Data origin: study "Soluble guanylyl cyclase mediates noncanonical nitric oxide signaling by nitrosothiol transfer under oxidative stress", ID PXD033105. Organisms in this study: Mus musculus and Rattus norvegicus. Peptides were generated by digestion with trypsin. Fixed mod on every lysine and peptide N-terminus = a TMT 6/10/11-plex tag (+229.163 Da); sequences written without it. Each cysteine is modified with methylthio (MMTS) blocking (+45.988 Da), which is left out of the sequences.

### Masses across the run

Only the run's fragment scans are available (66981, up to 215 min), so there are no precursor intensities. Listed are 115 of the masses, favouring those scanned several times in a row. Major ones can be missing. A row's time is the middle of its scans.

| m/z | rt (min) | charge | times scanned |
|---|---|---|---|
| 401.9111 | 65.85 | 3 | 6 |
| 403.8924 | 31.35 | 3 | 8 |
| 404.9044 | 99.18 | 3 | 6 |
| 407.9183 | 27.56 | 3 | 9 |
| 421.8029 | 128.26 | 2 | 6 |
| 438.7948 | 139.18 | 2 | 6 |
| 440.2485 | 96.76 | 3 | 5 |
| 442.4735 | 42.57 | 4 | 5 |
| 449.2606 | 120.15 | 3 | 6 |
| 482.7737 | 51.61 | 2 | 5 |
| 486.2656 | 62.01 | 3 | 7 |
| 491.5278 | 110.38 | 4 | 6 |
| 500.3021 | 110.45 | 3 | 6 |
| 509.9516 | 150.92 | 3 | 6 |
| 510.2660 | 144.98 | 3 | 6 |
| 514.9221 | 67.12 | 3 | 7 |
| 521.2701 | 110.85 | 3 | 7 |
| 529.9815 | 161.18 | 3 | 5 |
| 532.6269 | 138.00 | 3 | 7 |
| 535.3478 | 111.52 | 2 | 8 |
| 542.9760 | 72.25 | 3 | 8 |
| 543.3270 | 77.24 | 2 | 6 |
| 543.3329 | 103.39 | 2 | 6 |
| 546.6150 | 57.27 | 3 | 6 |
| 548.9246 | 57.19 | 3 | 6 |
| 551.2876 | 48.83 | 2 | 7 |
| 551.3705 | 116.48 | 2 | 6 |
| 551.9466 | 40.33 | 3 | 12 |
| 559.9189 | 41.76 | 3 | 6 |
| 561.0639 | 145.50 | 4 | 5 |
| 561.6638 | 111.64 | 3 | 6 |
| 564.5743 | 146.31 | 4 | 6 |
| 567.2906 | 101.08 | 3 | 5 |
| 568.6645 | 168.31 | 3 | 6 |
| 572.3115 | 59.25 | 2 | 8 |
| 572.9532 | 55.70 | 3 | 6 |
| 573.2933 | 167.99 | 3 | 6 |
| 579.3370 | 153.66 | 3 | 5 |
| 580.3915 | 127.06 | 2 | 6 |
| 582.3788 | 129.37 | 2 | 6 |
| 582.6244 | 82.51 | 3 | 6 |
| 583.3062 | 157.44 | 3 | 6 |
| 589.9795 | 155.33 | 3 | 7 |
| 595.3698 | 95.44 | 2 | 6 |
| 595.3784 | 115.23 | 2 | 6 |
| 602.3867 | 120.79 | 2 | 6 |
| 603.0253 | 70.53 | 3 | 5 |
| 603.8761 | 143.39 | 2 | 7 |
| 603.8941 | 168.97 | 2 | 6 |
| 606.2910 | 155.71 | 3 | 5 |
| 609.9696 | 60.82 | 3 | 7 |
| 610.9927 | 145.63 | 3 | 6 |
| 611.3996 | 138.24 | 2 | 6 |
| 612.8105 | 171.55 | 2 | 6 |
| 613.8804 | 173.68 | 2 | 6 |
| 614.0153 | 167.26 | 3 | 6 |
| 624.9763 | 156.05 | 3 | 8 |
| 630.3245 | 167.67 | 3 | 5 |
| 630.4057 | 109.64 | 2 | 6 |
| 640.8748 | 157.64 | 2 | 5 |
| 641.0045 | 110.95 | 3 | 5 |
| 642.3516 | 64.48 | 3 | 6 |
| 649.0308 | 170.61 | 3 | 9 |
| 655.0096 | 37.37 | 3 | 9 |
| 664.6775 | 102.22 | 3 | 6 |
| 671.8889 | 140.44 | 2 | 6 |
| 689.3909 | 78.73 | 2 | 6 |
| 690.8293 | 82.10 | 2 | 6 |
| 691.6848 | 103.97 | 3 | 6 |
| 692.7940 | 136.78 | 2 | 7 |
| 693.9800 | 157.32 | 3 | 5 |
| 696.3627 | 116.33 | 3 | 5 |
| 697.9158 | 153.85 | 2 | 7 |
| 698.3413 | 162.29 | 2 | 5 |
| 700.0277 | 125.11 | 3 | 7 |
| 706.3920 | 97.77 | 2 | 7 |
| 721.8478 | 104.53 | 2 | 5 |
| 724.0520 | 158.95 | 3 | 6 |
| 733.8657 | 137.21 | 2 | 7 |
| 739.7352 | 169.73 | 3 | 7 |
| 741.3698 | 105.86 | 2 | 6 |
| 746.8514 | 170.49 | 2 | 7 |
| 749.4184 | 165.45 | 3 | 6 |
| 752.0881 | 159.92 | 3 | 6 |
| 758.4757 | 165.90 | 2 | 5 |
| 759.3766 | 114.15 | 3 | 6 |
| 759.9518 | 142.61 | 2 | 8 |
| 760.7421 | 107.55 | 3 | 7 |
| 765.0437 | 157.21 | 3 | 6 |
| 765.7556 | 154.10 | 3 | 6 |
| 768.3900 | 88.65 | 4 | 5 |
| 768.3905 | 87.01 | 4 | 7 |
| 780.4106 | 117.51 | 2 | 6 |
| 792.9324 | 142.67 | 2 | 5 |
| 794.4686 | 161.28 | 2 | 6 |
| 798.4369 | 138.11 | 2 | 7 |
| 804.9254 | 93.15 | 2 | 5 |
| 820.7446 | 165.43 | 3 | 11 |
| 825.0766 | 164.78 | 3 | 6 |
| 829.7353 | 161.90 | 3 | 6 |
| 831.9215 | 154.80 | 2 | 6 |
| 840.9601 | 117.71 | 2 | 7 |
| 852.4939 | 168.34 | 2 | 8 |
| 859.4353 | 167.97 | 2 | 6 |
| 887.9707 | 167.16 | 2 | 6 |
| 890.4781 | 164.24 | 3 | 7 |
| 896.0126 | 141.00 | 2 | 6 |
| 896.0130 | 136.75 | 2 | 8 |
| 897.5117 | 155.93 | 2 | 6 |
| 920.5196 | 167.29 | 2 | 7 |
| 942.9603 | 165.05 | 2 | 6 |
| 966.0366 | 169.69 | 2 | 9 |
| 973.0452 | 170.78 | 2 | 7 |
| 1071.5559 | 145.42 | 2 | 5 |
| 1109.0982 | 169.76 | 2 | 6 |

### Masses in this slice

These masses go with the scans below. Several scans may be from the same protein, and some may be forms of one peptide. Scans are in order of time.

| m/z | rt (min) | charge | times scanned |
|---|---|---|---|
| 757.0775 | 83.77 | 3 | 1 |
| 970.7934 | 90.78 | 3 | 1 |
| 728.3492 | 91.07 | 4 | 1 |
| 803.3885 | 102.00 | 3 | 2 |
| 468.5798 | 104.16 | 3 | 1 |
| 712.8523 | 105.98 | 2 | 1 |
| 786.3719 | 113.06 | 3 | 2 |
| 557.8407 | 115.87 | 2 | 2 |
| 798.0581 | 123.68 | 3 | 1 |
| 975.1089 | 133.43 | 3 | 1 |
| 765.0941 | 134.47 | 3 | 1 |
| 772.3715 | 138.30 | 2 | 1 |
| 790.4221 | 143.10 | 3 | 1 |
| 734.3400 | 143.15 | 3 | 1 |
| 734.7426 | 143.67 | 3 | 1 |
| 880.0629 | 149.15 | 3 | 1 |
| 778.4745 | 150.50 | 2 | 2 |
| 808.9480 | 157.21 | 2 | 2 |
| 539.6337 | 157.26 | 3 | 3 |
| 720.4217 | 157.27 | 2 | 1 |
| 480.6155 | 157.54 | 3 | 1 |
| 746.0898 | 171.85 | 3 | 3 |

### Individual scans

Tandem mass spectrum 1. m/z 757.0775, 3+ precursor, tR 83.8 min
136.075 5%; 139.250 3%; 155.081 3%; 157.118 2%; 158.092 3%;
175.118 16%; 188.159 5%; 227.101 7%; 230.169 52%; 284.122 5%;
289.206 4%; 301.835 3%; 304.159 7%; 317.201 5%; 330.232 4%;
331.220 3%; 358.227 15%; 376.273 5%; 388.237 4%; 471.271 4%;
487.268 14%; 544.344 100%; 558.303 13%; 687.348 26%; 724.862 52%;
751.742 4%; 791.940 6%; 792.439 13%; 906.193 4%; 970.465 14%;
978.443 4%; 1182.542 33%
Matches:
* QEAEPGEPDPEQKK (0.99)
Source protein: Myosin phosphatase Rho-interacting protein (Mprip, Q9ERE6, Rattus norvegicus)
Labelled peaks: 544.34: y5++ | 230.17: cleaved tag | 1182.54: b9+ | 687.35: b4+ | 358.23: b1+ | 970.47: b7+ | 487.27: b2+ | 558.30: b3+ | 227.10: int(EP) | 791.94: y10++ | 284.12: int(EPG) | 376.27: y1+ | 330.23: a1+ | 155.08: int(PG)

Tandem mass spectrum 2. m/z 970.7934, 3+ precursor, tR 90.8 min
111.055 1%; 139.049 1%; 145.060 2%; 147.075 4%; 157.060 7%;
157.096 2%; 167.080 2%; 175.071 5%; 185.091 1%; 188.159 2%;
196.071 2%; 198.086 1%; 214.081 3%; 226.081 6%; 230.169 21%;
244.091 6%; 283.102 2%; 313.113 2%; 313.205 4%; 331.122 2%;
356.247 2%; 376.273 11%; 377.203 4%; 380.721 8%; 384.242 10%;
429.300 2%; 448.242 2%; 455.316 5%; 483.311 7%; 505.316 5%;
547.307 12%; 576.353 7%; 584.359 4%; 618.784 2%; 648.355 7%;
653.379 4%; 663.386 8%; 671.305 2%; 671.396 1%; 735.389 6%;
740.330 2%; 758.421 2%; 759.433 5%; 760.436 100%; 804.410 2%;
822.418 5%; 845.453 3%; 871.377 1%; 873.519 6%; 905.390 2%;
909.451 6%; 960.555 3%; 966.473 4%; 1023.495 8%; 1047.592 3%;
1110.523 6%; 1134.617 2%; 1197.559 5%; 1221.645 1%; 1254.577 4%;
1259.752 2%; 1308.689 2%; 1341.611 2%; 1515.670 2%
Matches:
* M[Oxidation]AVTSSSGGSSGSSSSSSSSSIPSAEK (0.99)
Source protein: Myosin phosphatase Rho-interacting protein (Mprip, Q9ERE6, Rattus norvegicus)
Labelled peaks: 760.44: y5+ | 230.17: cleaved tag | 547.31: b3+ | 376.27: y1+ | 384.24: b2-CH4SO+ | 663.39: y4+ | 380.72: y5++ | 1023.50: b9+ | 483.31: b3-CH4SO+ | 157.06: int(SS-H2O) | 648.36: b4+ | 576.35: y3+ | 1110.52: b10+ | 909.45: b7+ | 735.39: b5+ | 873.52: y6+ | 505.32: y2+ | 175.07: int(SS) | 1197.56: b11+ | 822.42: b6+ | 377.20: b1+ | 1254.58: b12+ | 584.36: b4-CH4SO+ | 147.08: int(SS-CO) | 966.47: b8+ | 960.56: y7+ | 845.45: b7-CH4SO+ | 1047.59: y8+ | 804.41: b6-H2O+ | 1308.69: y11+ | 145.06: int(SG) | 448.24: b2+ | 1134.62: y9+ | 157.10: int(PS-CO) | 758.42: b6-CH4SO+ | 167.08: int(PS-H2O) | 1515.67: b15+ | 1341.61: b13+ | 185.09: int(PS) | 1221.65: y10+

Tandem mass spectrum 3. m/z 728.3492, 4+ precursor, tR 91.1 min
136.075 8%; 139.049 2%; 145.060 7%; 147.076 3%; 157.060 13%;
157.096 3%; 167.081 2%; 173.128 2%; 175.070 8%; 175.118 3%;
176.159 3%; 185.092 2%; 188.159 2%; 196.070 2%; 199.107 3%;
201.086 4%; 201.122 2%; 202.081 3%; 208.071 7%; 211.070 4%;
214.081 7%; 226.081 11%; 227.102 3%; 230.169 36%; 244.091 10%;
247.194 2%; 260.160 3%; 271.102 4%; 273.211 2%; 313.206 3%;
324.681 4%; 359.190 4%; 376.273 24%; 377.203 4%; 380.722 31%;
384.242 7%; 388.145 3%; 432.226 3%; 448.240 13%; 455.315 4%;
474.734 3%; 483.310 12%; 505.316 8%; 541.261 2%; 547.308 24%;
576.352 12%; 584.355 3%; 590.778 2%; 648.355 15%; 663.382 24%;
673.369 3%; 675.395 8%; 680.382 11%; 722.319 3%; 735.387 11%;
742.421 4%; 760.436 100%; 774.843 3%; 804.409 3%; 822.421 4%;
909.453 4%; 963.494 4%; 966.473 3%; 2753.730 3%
The same neutral mass as scan 2, at another charge and at about the same time. The peaks in common include that scan's b7+, b8+, y1+, y2+, y3+, y4+, y5+ and y5++.
Matches:
* M[Oxidation]AVTSSSGGSSGSSSSSSSSSIPSAEK (0.99)
Source protein: Myosin phosphatase Rho-interacting protein (Mprip, Q9ERE6, Rattus norvegicus)
Labelled peaks: 760.44: y5+ | 230.17: cleaved tag | 380.72: y5++ | 547.31: b3+ | 376.27: y1+ | 663.38: y4+ | 648.36: b4+ | 448.24: b2+ | 157.06: int(SS-H2O) | 483.31: b3-CH4SO+ | 576.35: y3+ | 735.39: b5+ | 505.32: y2+ | 175.07: int(SS) | 145.06: int(SG) | 384.24: b2-CH4SO+ | 909.45: b7+ | 201.09: int(AE) | 359.19: int(AVTS) | 822.42: b6+ | 377.20: b1+ | 742.42: y5-H2O+ | 202.08: int(SGG) | 804.41: b6-H2O+ | 966.47: b8+ | 147.08: int(SS-CO) | 157.10: int(PS-CO) | 584.36: b4-CH4SO+ | 167.08: int(PS-H2O) | 201.12: int(VT) | 185.09: int(PS) | 173.13: int(VT-CO)

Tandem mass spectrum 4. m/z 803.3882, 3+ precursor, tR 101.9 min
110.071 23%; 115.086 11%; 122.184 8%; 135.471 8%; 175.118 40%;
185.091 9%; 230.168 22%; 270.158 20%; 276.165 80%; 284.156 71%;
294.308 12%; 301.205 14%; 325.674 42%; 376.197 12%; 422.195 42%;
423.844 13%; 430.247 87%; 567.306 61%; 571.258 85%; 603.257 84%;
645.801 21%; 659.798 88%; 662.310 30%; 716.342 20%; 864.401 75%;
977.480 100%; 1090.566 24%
Matches:
* AEHM[Oxidation]ETNM[Oxidation]LILTTPSSDTR (0.99)
Source protein: Myosin phosphatase Rho-interacting protein (Mprip, Q9ERE6, Rattus norvegicus)
Labelled peaks: 977.48: y9+ | 659.80: b9++ | 430.25: b2+ | 603.26: b8++ | 276.17: y2+ | 864.40: y8+ | 284.16: b3++ | 567.31: b3+ | 422.20: b5++ | 175.12: y1+ | 662.31: y6+ | 1090.57: y10+ | 110.07: Imm-H | 230.17: cleaved tag | 716.34: b10++ | 301.21: b1+ | 185.09: int(PS)

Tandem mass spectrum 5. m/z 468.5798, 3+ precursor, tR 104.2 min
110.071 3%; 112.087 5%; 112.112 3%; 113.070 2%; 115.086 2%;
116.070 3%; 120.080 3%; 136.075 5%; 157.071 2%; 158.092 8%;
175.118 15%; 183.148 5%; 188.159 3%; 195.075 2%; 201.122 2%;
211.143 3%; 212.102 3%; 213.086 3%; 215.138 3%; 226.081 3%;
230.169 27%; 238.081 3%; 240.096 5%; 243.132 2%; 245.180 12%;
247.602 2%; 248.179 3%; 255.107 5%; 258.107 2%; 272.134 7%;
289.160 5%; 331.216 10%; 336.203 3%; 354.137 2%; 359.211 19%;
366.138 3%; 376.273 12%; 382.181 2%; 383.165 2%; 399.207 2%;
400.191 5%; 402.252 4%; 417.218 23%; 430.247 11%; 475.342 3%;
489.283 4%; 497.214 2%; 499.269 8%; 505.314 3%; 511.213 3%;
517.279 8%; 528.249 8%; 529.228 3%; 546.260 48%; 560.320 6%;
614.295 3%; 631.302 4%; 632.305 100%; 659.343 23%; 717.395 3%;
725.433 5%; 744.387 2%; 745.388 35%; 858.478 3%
Matches:
* EASDLLEQNR (0.99)
Source protein: Myosin phosphatase Rho-interacting protein (Mprip, Q9ERE6, Rattus norvegicus)
Labelled peaks: 632.31: b4+ | 546.26: y4+ | 745.39: b5+ | 230.17: cleaved tag | 417.22: y3+ | 659.34: y5+ | 359.21: b1+ | 175.12: y1+ | 430.25: b2+ | 331.22: a1+ | 528.25: y4-H2O+ | 158.09: y1-NH3+ | 517.28: b3+ | 499.27: b3-H2O+ | 272.13: y2-NH3+ | 240.10: int(EQ-H2O) | 289.16: y2+ | 400.19: y3-NH3+ | 112.09: Imm-R-NH3 | 402.25: a2+ | 489.28: a3+ | 717.40: a5+ | 215.14: int(LE-CO) | 529.23: y4-NH3+ | 858.48: b6+ | 614.30: b4-H2O+ | 243.13: int(LE) | 399.21: y3-H2O+ | 258.11: int(EQ)

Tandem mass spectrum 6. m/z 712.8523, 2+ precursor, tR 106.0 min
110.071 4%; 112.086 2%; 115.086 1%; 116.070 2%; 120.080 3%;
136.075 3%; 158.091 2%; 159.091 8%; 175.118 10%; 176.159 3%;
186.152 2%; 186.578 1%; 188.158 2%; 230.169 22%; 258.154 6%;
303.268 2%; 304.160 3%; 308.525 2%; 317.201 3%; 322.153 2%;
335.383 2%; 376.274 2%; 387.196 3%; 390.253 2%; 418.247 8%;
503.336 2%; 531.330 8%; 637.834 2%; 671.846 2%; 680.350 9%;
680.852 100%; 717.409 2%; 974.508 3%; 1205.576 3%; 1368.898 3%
Matches:
* STLWQEEM[Oxidation]R (0.99)
Source protein: Myosin phosphatase Rho-interacting protein (Mprip, Q9ERE6, Rattus norvegicus)
Labelled peaks: 680.85: precursor-CH4SO++ | 230.17: cleaved tag | 175.12: y1+ | 531.33: b3+ | 159.09: Imm-W | 418.25: b2+ | 258.15: y2-CH4SO+ | 317.20: b1+ | 387.20: y3-CH4SO+ | 974.51: b6+ | 112.09: Imm-R-NH3 | 503.34: a3+ | 158.09: y1-NH3+ | 717.41: b4+ | 390.25: a2+ | 322.15: y2+

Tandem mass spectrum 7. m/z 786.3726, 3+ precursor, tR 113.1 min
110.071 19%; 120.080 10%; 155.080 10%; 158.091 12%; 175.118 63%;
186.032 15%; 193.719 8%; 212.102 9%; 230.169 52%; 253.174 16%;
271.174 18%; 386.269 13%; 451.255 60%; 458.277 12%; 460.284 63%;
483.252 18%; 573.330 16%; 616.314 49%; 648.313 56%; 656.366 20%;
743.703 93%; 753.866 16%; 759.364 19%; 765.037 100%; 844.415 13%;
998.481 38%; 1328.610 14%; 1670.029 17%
Matches:
* RFGM[Oxidation]LDTNDGPGM[Oxidation]EDTALR (0.90)
Source protein: Myosin phosphatase Rho-interacting protein (Mprip, Q9ERE6, Rattus norvegicus)
Labelled peaks: 765.04: precursor-CH4SO+++ | 460.28: y4+ | 175.12: y1+ | 648.31: b9++ | 230.17: cleaved tag | 998.48: y10-CH4SO+ | 483.25: b6++ | 271.17: y2-NH3+ | 573.33: b3-NH3+ | 753.87: b12++ | 386.27: b1+ | 844.42: y8-CH4SO+ | 158.09: y1-NH3+ | 120.08: Imm-F | 212.10: int(GPG)

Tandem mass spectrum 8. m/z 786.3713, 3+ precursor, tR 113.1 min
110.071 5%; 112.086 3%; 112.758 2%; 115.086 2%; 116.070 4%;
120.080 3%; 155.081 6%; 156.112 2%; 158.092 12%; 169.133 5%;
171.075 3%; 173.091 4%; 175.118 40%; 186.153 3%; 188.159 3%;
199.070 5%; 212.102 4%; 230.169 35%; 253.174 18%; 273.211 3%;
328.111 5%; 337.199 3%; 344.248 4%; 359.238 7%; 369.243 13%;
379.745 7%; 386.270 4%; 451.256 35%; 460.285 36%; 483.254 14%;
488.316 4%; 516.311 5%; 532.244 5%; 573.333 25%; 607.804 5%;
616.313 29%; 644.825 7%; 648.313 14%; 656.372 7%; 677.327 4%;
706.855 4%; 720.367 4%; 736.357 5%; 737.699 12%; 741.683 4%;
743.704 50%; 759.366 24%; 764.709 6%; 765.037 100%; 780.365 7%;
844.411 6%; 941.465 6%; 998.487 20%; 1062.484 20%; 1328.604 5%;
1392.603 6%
Same precursor as scan 7 and at about the same time. Recurring here: that scan's b1+, b6++, b9++, y1+ and y4+.
Matches:
* RFGM[Oxidation]LDTNDGPGM[Oxidation]EDTALR (0.90)
Source protein: Myosin phosphatase Rho-interacting protein (Mprip, Q9ERE6, Rattus norvegicus)
Labelled peaks: 765.04: precursor-CH4SO+++ | 175.12: y1+ | 460.29: y4+ | 230.17: cleaved tag | 573.33: b3-NH3+ | 1062.48: y10+ | 998.49: y10-CH4SO+ | 648.31: b9++ | 483.25: b6++ | 158.09: y1-NH3+ | 359.24: y3+ | 780.37: precursor-H2O+++ | 941.47: y9-CH4SO+ | 1392.60: y13+ | 844.41: y8-CH4SO+ | 516.31: b2-NH3+ | 1328.60: y13-CH4SO+ | 386.27: b1+ | 720.37: b4-NH3+ | 212.10: int(GPG) | 120.08: Imm-F | 112.09: Imm-R-NH3

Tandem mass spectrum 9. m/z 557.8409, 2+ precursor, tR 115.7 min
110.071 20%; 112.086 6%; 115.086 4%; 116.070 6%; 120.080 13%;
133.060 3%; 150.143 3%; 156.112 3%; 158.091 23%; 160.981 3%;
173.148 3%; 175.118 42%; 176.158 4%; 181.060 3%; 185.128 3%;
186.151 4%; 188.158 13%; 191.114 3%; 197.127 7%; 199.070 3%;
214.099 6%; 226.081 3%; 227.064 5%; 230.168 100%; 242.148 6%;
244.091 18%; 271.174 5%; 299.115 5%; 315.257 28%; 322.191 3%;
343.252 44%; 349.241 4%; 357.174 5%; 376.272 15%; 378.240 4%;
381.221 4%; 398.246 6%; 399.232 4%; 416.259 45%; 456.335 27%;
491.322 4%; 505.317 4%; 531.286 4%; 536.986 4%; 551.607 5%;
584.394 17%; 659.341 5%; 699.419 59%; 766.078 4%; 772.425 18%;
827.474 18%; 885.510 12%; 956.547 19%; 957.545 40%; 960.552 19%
Matches:
* LLQDQLR (0.98)
Source protein: Myosin phosphatase Rho-interacting protein (Mprip, Q9ERE6, Rattus norvegicus)
Labelled peaks: 230.17: cleaved tag | 699.42: b4+ | 416.26: y3+ | 343.25: b1+ | 175.12: y1+ | 315.26: a1+ | 456.34: b2+ | 158.09: y1-NH3+ | 244.09: int(QD) | 827.47: b5+ | 772.43: y6+ | 584.39: b3+ | 242.15: int(LQ) | 398.25: y3-H2O+ | 112.09: Imm-R-NH3 | 659.34: y5+ | 357.17: int(LQD) | 271.17: y2-NH3+ | 399.23: y3-NH3+ | 531.29: y4+

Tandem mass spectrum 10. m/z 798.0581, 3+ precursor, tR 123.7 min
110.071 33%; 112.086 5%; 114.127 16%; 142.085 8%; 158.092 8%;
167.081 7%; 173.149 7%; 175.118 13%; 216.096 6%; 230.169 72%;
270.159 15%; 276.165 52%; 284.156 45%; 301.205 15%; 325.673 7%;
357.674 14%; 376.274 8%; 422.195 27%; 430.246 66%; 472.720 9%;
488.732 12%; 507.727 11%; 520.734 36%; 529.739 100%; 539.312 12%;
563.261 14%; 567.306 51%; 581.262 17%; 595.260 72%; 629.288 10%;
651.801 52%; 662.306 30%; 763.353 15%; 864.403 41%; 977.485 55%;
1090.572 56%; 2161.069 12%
Relative to scan 4, this peptide measures about 15.99 Da lighter. Recurring here: scan 4's b3++, b5++, y1+, y2+, y6+, y8+, y9+ and y10+. Moved by the same mass, divided by the ion's charge: that scan's b8++ to 595.26, b9++ to 651.80.
Matches:
* AEHM[Oxidation]ETNMLILTTPSSDTR (0.99)
Source protein: Myosin phosphatase Rho-interacting protein (Mprip, Q9ERE6, Rattus norvegicus)
Labelled peaks: 529.74: b7++ | 595.26: b8++ | 230.17: cleaved tag | 430.25: b2+ | 1090.57: y10+ | 977.49: y9+ | 276.17: y2+ | 651.80: b9++ | 567.31: b3+ | 284.16: b3++ | 864.40: y8+ | 520.73: b7-H2O++ | 110.07: Imm-H | 662.31: y6+ | 422.20: b5++ | 763.35: y7+ | 301.21: b1+ | 357.67: b4++ | 175.12: y1+ | 539.31: a3+ | 472.72: b6++ | 158.09: y1-NH3+ | 216.10: int(TN) | 112.09: Imm-R-NH3

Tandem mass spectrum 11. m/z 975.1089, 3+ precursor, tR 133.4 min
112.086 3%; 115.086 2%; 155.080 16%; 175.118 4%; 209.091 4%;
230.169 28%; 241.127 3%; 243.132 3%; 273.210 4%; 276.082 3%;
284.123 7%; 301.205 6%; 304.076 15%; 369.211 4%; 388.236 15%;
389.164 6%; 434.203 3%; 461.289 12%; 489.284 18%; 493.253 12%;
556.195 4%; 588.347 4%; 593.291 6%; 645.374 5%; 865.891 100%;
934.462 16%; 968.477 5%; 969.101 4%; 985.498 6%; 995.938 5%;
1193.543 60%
Matches:
* ASTVGSSDSGDPGCLEAEPGELERER (0.90)
Source protein: Myosin phosphatase Rho-interacting protein (Mprip, Q9ERE6, Rattus norvegicus)
Labelled peaks: 865.89: y15++ | 1193.54: b11+ | 230.17: cleaved tag | 489.28: b3+ | 155.08: int(PG) | 934.46: b8+ | 388.24: b2+ | 304.08: int(PGC) | 461.29: a3+ | 493.25: y8++ | 284.12: int(EPG) | 985.50: y8+ | 301.21: b1+ | 593.29: y10++ | 968.48: y8-NH3+ | 645.37: b5+ | 969.10: precursor-H2O+++ | 175.12: y1+ | 273.21: a1+ | 588.35: b4+ | 112.09: Imm-R-NH3 | 243.13: int(LE)

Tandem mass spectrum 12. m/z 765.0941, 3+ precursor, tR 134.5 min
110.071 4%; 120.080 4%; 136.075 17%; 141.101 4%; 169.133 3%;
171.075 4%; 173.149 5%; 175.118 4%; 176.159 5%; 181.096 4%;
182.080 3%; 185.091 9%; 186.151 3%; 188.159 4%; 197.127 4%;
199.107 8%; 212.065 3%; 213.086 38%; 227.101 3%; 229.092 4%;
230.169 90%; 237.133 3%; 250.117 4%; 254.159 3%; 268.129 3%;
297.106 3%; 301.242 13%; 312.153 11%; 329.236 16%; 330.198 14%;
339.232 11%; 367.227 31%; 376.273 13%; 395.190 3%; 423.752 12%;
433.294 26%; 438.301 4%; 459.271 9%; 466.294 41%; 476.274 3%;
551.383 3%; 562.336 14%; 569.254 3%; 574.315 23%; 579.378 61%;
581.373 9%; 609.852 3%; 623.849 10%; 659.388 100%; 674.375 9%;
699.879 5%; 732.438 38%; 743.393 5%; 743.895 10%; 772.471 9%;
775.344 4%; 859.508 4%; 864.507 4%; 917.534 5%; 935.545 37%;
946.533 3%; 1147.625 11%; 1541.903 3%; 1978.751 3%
Matches:
* HVLPTSAPDVTSSLPEGK (0.99)
Source protein: Myosin phosphatase Rho-interacting protein (Mprip, Q9ERE6, Rattus norvegicus)
Labelled peaks: 659.39: y4+ | 230.17: cleaved tag | 579.38: b3+ | 466.29: b2+ | 213.09: int(PD) | 935.55: b7+ | 367.23: b1+ | 433.29: y2+ | 574.32: b9++ | 562.34: y3+ | 330.20: y4++ | 376.27: y1+ | 423.75: b6-H2O++ | 1147.63: b9+ | 312.15: int(PDV) | 339.23: a1+ | 623.85: b10++ | 674.38: b11++ | 772.47: y5+ | 459.27: b7-H2O++ | 185.09: int(PD-CO) | 199.11: int(PT) | 917.53: b7-H2O+ | 859.51: y6+ | 438.30: a2+ | 181.10: int(PT-H2O) | 110.07: Imm-H | 864.51: b6+ | 551.38: a3+ | 569.25: int(PTSAPD) | 946.53: y7+ | 227.10: int(PE)

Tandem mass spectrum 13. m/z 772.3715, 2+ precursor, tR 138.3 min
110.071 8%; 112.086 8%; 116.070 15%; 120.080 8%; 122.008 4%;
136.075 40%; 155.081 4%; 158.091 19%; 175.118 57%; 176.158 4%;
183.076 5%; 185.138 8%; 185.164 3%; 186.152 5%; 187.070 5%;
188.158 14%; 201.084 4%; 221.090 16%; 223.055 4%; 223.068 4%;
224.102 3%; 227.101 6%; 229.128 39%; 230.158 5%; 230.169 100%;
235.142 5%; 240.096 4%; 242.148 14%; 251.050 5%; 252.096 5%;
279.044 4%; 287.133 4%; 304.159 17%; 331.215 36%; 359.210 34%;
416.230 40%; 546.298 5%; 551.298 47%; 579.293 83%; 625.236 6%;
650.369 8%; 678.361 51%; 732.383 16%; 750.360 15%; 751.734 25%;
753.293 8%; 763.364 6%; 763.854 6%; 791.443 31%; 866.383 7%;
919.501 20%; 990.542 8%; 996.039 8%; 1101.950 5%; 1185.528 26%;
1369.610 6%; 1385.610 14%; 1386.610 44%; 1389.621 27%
Matches:
* EGYVLQATCER (0.99)
Source protein: Myosin phosphatase Rho-interacting protein (Mprip, Q9ERE6, Rattus norvegicus)
Labelled peaks: 230.17: cleaved tag | 579.29: b3+ | 175.12: y1+ | 678.36: b4+ | 551.30: a3+ | 136.08: Imm-Y | 416.23: b2+ | 331.22: a1+ | 359.21: b1+ | 791.44: b5+ | 1185.53: y10+ | 919.50: b6+ | 158.09: y1-NH3+ | 304.16: y2+ | 221.09: int(GY) | 242.15: int(LQ) | 990.54: b7+ | 112.09: Imm-R-NH3 | 753.29: y6+ | 650.37: a4+ | 866.38: y7+ | 625.24: y5+ | 763.85: precursor-NH3++ | 1369.61: b10+ | 763.36: precursor-H2O++ | 251.05: int(TC) | 279.04: int(CE) | 287.13: y2-NH3+ | 223.06: int(TC-CO)

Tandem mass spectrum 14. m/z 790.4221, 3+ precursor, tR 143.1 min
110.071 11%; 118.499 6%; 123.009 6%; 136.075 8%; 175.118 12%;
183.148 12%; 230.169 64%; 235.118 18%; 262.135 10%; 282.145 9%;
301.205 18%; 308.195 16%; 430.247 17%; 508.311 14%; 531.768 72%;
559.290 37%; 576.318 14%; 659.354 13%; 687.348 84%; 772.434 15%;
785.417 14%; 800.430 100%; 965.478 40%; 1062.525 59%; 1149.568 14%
Matches:
* AEEQLPPLLSPPSPSTPHSR (0.90)
Source protein: Myosin phosphatase Rho-interacting protein (Mprip, Q9ERE6, Rattus norvegicus)
Labelled peaks: 800.43: b5+ | 687.35: b4+ | 531.77: y10++ | 230.17: cleaved tag | 1062.53: y10+ | 965.48: y9+ | 559.29: b3+ | 235.12: int(PH) | 301.21: b1+ | 430.25: b2+ | 308.20: int(LPP) | 772.43: a5+ | 1149.57: y11+ | 508.31: int(PPLLS) | 785.42: y15++ | 659.35: a4+ | 175.12: y1+ | 110.07: Imm-H | 282.15: int(SPP)

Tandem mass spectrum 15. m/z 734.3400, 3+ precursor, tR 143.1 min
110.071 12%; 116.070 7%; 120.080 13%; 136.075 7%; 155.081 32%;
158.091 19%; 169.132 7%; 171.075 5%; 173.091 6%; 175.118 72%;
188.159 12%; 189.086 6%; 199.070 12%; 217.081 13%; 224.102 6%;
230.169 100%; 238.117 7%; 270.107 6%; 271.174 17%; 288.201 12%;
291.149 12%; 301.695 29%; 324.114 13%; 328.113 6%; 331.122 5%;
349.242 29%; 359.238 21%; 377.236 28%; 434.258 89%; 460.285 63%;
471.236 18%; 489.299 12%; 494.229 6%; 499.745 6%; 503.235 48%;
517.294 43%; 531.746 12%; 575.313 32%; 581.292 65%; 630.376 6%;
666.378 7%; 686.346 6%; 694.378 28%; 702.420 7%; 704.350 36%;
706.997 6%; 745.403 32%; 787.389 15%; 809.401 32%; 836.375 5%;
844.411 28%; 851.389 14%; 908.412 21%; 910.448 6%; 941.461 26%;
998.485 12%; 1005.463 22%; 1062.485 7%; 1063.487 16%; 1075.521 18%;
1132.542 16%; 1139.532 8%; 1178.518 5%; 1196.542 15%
Against scan 8, the neutral mass is about 156.09 Da lighter. The peaks in common include scan 8's y1+, y3+, y4+ and y10+.
Matches:
* FGM[Oxidation]LDTNDGPGM[Oxidation]EDTALR (0.99)
Source protein: Myosin phosphatase Rho-interacting protein (Mprip, Q9ERE6, Rattus norvegicus)
Labelled peaks: 230.17: cleaved tag | 434.26: b2+ | 175.12: y1+ | 581.29: b3+ | 460.29: y4+ | 503.24: y9++ | 517.29: b3-CH4SO+ | 704.35: y6+ | 155.08: int(GP) | 575.31: y5+ | 809.40: b5+ | 745.40: b5-CH4SO+ | 349.24: a1+ | 377.24: b1+ | 694.38: b4+ | 844.41: y8-CH4SO+ | 941.46: y9-CH4SO+ | 1005.46: y9+ | 359.24: y3+ | 908.41: y8+ | 158.09: y1-NH3+ | 1075.52: b8-CH4SO+ | 471.24: y9-CH4SO++ | 271.17: y2-NH3+ | 1132.54: b9-CH4SO+ | 1196.54: b9+ | 787.39: y7-CH4SO+ | 851.39: y7+ | 120.08: Imm-F | 217.08: int(DT) | 998.49: y10-CH4SO+ | 288.20: y2+ | 199.07: int(DT-H2O) | 531.75: y10++ | 1062.49: y10+ | 666.38: a4+ | 499.75: y10-CH4SO++ | 630.38: b4-CH4SO+ | 910.45: b6+ | 173.09: int(TA) | 686.35: y6-H2O+ | 270.11: int(DGP) | 494.23: y9-H2O++ | 189.09: int(DT-CO) | 331.12: int(DTN) | 1178.52: b9-H2O+

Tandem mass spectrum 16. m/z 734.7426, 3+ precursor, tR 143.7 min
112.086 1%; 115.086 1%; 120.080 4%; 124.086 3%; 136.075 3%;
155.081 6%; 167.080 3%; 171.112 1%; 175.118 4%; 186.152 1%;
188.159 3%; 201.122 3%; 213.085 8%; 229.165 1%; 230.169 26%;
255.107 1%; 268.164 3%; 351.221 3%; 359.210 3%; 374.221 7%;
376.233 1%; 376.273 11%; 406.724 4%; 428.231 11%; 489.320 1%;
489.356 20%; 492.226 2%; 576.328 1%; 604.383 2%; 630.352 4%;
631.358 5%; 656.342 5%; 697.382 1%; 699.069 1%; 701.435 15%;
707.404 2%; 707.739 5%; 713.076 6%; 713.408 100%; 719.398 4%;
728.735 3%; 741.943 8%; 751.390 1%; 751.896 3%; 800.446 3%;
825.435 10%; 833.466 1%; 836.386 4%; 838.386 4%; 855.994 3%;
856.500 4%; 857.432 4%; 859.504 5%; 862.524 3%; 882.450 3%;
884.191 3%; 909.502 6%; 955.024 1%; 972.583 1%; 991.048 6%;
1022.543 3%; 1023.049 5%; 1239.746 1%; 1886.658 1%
Matches:
* M[Oxidation]DIDRSPGLLGTPDLK (0.99)
Source protein: Myosin phosphatase Rho-interacting protein (Mprip, Q9ERE6, Rattus norvegicus)
Labelled peaks: 713.41: precursor-CH4SO+++ | 230.17: cleaved tag | 489.36: y2+ | 701.44: y4+ | 428.23: b2-CH4SO+ | 376.27: y1+ | 741.94: y12++ | 656.34: b4-CH4SO+ | 859.50: y6+ | 857.43: b14++ | 856.50: y14++ isotope | 351.22: y4++ | 268.16: int(PGL) | 855.99: y14++ | 728.74: precursor-H2O+++ | 492.23: b2+ | 604.38: y3+ | 1239.75: y10+ | 112.09: Imm-R-NH3 | 751.39: b12++ | 972.58: y7+

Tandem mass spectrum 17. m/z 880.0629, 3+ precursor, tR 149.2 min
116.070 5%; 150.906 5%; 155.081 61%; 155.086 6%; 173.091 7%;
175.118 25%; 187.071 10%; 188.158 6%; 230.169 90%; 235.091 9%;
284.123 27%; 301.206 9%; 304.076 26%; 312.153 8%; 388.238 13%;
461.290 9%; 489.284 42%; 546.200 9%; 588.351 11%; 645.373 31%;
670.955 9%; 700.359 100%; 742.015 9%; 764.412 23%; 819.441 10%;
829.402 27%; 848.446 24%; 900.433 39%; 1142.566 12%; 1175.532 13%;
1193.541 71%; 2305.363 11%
Relative to scan 11, the neutral mass is about 285.14 Da lighter. Shared peaks include scan 11's b1+, b2+, b3+, b4+, b5+, b11+ and y1+. Shifted by that mass: that scan's y8+ to 700.36 (y6+ here).
Matches:
* ASTVGSSDSGDPGCLEAEPGELER (0.99)
Source protein: Myosin phosphatase Rho-interacting protein (Mprip, Q9ERE6, Rattus norvegicus)
Labelled peaks: 700.36: y6+ | 230.17: cleaved tag | 1193.54: b11+ | 155.08: int(PG) | 489.28: b3+ | 900.43: y8+ | 645.37: b5+ | 284.12: int(EPG) | 829.40: y7+ | 304.08: int(PGC) | 175.12: y1+ | 1175.53: b11-H2O+ | 388.24: b2+ | 1142.57: y10+ | 588.35: b4+ | 819.44: b7+ | 187.07: int(GE) | 461.29: a3+ | 301.21: b1+ | 546.20: int(PGCLE)

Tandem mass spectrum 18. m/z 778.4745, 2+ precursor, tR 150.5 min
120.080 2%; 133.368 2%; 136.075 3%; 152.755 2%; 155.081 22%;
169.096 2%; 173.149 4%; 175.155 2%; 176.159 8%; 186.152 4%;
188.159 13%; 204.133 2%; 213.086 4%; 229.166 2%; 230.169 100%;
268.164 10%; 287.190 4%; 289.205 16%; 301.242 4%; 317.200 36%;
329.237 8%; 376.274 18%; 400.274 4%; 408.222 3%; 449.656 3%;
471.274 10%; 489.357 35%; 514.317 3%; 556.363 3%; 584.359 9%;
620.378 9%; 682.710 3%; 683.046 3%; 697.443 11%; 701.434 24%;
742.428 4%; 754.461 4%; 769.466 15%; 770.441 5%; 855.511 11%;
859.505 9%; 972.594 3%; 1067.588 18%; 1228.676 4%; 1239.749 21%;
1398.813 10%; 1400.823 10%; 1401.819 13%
Relative to scan 16, the neutral mass is about 646.27 Da lighter. The peaks in common include that scan's y1+, y2+, y4+, y6+, y7+ and y10+.
Matches:
* SPGLLGTPDLK (0.99)
Source protein: Myosin phosphatase Rho-interacting protein (Mprip, Q9ERE6, Rattus norvegicus)
Labelled peaks: 230.17: cleaved tag | 317.20: b1+ | 489.36: y2+ | 701.43: y4+ | 155.08: int(PG) | 1239.75: y10+ | 1067.59: b9+ | 376.27: y1+ | 289.21: a1+ | 769.47: precursor-H2O++ | 697.44: b5+ | 855.51: b7+ | 471.27: b3+ | 268.16: int(PGL) | 584.36: b4+ | 859.51: y6+ | 620.38: y10++ | 213.09: int(PD) | 754.46: b6+ | 972.59: y7+ | 556.36: a4+

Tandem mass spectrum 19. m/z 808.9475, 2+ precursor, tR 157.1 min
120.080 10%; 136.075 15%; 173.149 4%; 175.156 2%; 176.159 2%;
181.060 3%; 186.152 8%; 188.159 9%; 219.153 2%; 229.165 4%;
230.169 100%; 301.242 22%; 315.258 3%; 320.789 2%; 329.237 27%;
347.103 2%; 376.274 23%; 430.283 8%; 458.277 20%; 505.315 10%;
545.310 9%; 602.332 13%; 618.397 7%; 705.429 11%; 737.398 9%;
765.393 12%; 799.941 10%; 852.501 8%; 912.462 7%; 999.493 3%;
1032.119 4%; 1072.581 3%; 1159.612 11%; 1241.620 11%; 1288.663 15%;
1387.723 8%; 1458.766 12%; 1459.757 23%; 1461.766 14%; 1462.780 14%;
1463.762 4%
Matches:
* VESGYFSLEK (0.99)
Source protein: Myosin phosphatase Rho-interacting protein (Mprip, Q9ERE6, Rattus norvegicus)
Labelled peaks: 230.17: cleaved tag | 329.24: b1+ | 376.27: y1+ | 301.24: a1+ | 458.28: b2+ | 136.08: Imm-Y | 1288.66: y9+ | 602.33: b4+ | 765.39: b5+ | 1159.61: y8+ | 705.43: y4+ | 1241.62: b9+ | 799.94: precursor-H2O++ | 505.32: y2+ | 120.08: Imm-F | 545.31: b3+ | 737.40: a5+ | 430.28: a2+ | 852.50: y5+ | 912.46: b6+ | 618.40: y3+ | 1072.58: y7+ | 999.49: b7+

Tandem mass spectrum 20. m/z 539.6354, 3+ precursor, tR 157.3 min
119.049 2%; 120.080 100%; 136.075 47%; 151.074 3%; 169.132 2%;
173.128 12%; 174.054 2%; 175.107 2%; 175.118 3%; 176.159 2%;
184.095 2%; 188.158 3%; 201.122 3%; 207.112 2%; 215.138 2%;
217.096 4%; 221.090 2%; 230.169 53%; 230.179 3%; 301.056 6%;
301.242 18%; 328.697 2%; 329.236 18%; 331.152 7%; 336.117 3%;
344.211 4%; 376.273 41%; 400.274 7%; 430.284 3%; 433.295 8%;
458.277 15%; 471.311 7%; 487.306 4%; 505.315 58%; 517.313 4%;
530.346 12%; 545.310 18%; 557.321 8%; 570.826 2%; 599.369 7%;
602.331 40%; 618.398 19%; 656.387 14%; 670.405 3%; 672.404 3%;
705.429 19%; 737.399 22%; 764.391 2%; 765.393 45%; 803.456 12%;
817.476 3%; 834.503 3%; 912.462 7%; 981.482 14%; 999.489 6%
The same neutral mass as scan 19, at another charge and at about the same time. The peaks in common include scan 19's b4+, b5+, b6+, b7+, y1+, y2+, y3+ and y4+.
Matches:
* VESGYFSLEK (0.99)
Source protein: Myosin phosphatase Rho-interacting protein (Mprip, Q9ERE6, Rattus norvegicus)
Labelled peaks: 120.08: Imm-F | 505.32: y2+ | 230.17: cleaved tag | 136.08: Imm-Y | 765.39: b5+ | 376.27: y1+ | 602.33: b4+ | 737.40: a5+ | 705.43: y4+ | 618.40: y3+ | 545.31: b3+ | 301.24: a1+ | 329.24: b1+ | 458.28: b2+ | 981.48: b7-H2O+ | 173.13: int(SL-CO) | 912.46: b6+ | 999.49: b7+ | 344.21: y4-H2O++ | 517.31: a3+ | 487.31: y2-H2O+ | 201.12: int(SL) | 430.28: a2+ | 221.09: int(GY)

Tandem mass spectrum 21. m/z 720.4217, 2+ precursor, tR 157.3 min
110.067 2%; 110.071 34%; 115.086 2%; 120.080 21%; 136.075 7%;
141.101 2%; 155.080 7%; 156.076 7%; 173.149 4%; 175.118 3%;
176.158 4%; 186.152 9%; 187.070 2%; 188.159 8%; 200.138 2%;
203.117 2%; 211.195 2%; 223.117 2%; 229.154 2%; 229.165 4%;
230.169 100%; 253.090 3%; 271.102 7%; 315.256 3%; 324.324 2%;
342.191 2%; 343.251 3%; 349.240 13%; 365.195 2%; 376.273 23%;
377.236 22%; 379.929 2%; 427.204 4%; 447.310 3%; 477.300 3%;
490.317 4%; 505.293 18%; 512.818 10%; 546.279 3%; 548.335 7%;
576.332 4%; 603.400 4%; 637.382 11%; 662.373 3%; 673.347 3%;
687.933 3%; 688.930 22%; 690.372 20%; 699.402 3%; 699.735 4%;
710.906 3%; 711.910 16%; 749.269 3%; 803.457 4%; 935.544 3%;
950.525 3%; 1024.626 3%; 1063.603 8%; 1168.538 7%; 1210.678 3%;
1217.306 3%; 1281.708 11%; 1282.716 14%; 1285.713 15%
Matches:
* FQANIFNK (0.99)
Source protein: Myosin phosphatase Rho-interacting protein (Mprip, Q9ERE6, Rattus norvegicus)
Labelled peaks: 230.17: cleaved tag | 376.27: y1+ | 377.24: b1+ | 120.08: Imm-F | 690.37: b4+ | 505.29: b2+ | 711.91: precursor-NH3++ | 349.24: a1+ | 637.38: y3+ | 1063.60: y7+ | 548.34: a3+ | 576.33: b3+ | 803.46: b5+ | 490.32: y2+ | 950.53: b6+ | 935.54: y6+ | 673.35: b4-NH3+ | 477.30: a2+

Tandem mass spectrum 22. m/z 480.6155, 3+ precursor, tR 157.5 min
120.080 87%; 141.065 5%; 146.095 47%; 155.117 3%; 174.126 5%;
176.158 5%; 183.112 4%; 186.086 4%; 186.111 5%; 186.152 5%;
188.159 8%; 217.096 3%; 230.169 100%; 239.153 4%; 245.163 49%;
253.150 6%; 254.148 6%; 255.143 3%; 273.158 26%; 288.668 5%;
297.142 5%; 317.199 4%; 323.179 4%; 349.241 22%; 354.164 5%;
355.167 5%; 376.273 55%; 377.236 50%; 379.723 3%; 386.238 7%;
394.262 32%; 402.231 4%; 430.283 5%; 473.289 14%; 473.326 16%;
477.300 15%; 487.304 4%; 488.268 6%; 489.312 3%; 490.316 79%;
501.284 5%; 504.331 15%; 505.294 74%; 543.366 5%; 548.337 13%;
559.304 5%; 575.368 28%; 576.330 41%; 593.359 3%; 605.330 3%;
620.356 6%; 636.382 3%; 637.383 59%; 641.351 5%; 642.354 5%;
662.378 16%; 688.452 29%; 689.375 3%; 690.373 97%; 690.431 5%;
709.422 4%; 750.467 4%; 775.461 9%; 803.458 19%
The same neutral mass as scan 21, at another charge and at about the same time. The peaks in common include scan 21's b1+, b2+, b3+, b4+, b5+, y1+, y2+ and y3+.
Matches:
* FQANIFNK (0.99)
Source protein: Myosin phosphatase Rho-interacting protein (Mprip, Q9ERE6, Rattus norvegicus)
Labelled peaks: 230.17: cleaved tag | 690.37: b4+ | 120.08: Imm-F | 490.32: y2+ | 505.29: b2+ | 637.38: y3+ | 376.27: y1+ | 377.24: b1+ | 576.33: b3+ | 349.24: a1+ | 803.46: b5+ | 662.38: a4+ | 477.30: a2+ | 473.29: y2-NH3+ | 548.34: a3+ | 775.46: a5+ | 488.27: b2-NH3+ | 620.36: y3-NH3+ | 559.30: b3-NH3+ | 750.47: y4+ | 186.09: int(AN)

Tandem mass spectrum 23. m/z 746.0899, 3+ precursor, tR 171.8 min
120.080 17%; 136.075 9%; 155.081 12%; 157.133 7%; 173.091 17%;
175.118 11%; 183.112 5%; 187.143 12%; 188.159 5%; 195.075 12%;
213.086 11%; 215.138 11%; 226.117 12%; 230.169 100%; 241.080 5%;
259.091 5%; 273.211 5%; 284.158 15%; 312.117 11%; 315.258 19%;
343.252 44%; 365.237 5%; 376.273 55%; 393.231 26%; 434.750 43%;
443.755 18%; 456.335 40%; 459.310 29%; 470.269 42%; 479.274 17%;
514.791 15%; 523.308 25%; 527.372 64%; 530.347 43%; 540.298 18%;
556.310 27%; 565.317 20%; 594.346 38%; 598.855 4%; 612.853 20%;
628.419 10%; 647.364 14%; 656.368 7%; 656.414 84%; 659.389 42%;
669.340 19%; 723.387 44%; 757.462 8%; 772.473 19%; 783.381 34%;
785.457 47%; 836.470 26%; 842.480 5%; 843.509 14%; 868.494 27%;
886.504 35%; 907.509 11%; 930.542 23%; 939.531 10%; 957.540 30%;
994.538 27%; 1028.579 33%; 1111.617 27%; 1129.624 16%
Matches:
* LLAEETAATISAIEAM[Oxidation]K (0.90)
Source protein: Myosin phosphatase Rho-interacting protein (Mprip, Q9ERE6, Rattus norvegicus)
Labelled peaks: 230.17: cleaved tag | 656.41: b4+ | 527.37: b3+ | 376.27: y1+ | 785.46: b5+ | 723.39: y4+ | 343.25: b1+ | 530.35: y3-CH4SO+ | 659.39: y4-CH4SO+ | 456.34: b2+ | 594.35: y3+ | 886.50: b6+ | 1028.58: b8+ | 957.54: b7+ | 459.31: y2-CH4SO+ | 1111.62: b9-H2O+ | 994.54: y7+ | 868.49: b6-H2O+ | 836.47: y5+ | 523.31: y2+ | 930.54: y7-CH4SO+ | 315.26: a1+ | 772.47: y5-CH4SO+ | 173.09: int(TA) | 1129.62: b9+ | 843.51: y6-CH4SO+ | 187.14: int(TI-CO) | 155.08: int(TA-H2O) | 215.14: int(TI) | 907.51: y6+ | 939.53: b7-H2O+ | 628.42: a4+ | 757.46: a5+ | 241.08: int(EE-H2O) | 259.09: int(EE)

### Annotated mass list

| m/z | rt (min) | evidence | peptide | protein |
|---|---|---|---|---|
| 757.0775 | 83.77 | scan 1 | QEAEPGEPDPEQKK | Mprip |
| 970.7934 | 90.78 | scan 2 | M[Oxidation]AVTSSSGGSSGSSSSSSSSSIPSAEK | Mprip |
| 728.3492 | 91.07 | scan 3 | M[Oxidation]AVTSSSGGSSGSSSSSSSSSIPSAEK | Mprip |
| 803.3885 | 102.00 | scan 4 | AEHM[Oxidation]ETNM[Oxidation]LILTTPSSDTR | Mprip |
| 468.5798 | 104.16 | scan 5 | EASDLLEQNR | Mprip |
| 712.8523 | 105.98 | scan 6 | STLWQEEM[Oxidation]R | Mprip |
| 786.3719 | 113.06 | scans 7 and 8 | RFGM[Oxidation]LDTNDGPGM[Oxidation]EDTALR | Mprip |
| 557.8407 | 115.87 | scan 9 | LLQDQLR | Mprip |
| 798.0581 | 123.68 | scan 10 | AEHM[Oxidation]ETNMLILTTPSSDTR | Mprip |
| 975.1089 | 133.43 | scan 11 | ASTVGSSDSGDPGCLEAEPGELERER | Mprip |
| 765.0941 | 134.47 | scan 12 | HVLPTSAPDVTSSLPEGK | Mprip |
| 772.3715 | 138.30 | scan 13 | EGYVLQATCER | Mprip |
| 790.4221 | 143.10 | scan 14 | AEEQLPPLLSPPSPSTPHSR | Mprip |
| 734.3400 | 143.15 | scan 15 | FGM[Oxidation]LDTNDGPGM[Oxidation]EDTALR | Mprip |
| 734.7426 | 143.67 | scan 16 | M[Oxidation]DIDRSPGLLGTPDLK | Mprip |
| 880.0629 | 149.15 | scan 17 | ASTVGSSDSGDPGCLEAEPGELER | Mprip |
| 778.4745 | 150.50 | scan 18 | SPGLLGTPDLK | Mprip |
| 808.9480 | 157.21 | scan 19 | VESGYFSLEK | Mprip |
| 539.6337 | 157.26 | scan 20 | VESGYFSLEK | Mprip |
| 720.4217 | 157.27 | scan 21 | FQANIFNK | Mprip |
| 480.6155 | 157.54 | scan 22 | FQANIFNK | Mprip |
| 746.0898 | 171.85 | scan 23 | LLAEETAATISAIEAM[Oxidation]K | Mprip |

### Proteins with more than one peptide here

- Scans 1, 2, 3, 4, 5, 6, 7, 8, 9, 10, 11, 12, 13, 14, 15, 16, 17, 18, 19, 20, 21, 22 and 23: 18 peptides of Myosin phosphatase Rho-interacting protein (Mprip, Q9ERE6, Rattus norvegicus). These scans cover residues 12-19, 175-201, 207-215, 269-278, 285-304, 320-338, 485-502, 518-531, 563-588, 598-632, 693-709, 720-730 and 764-780 of its 1029 residues.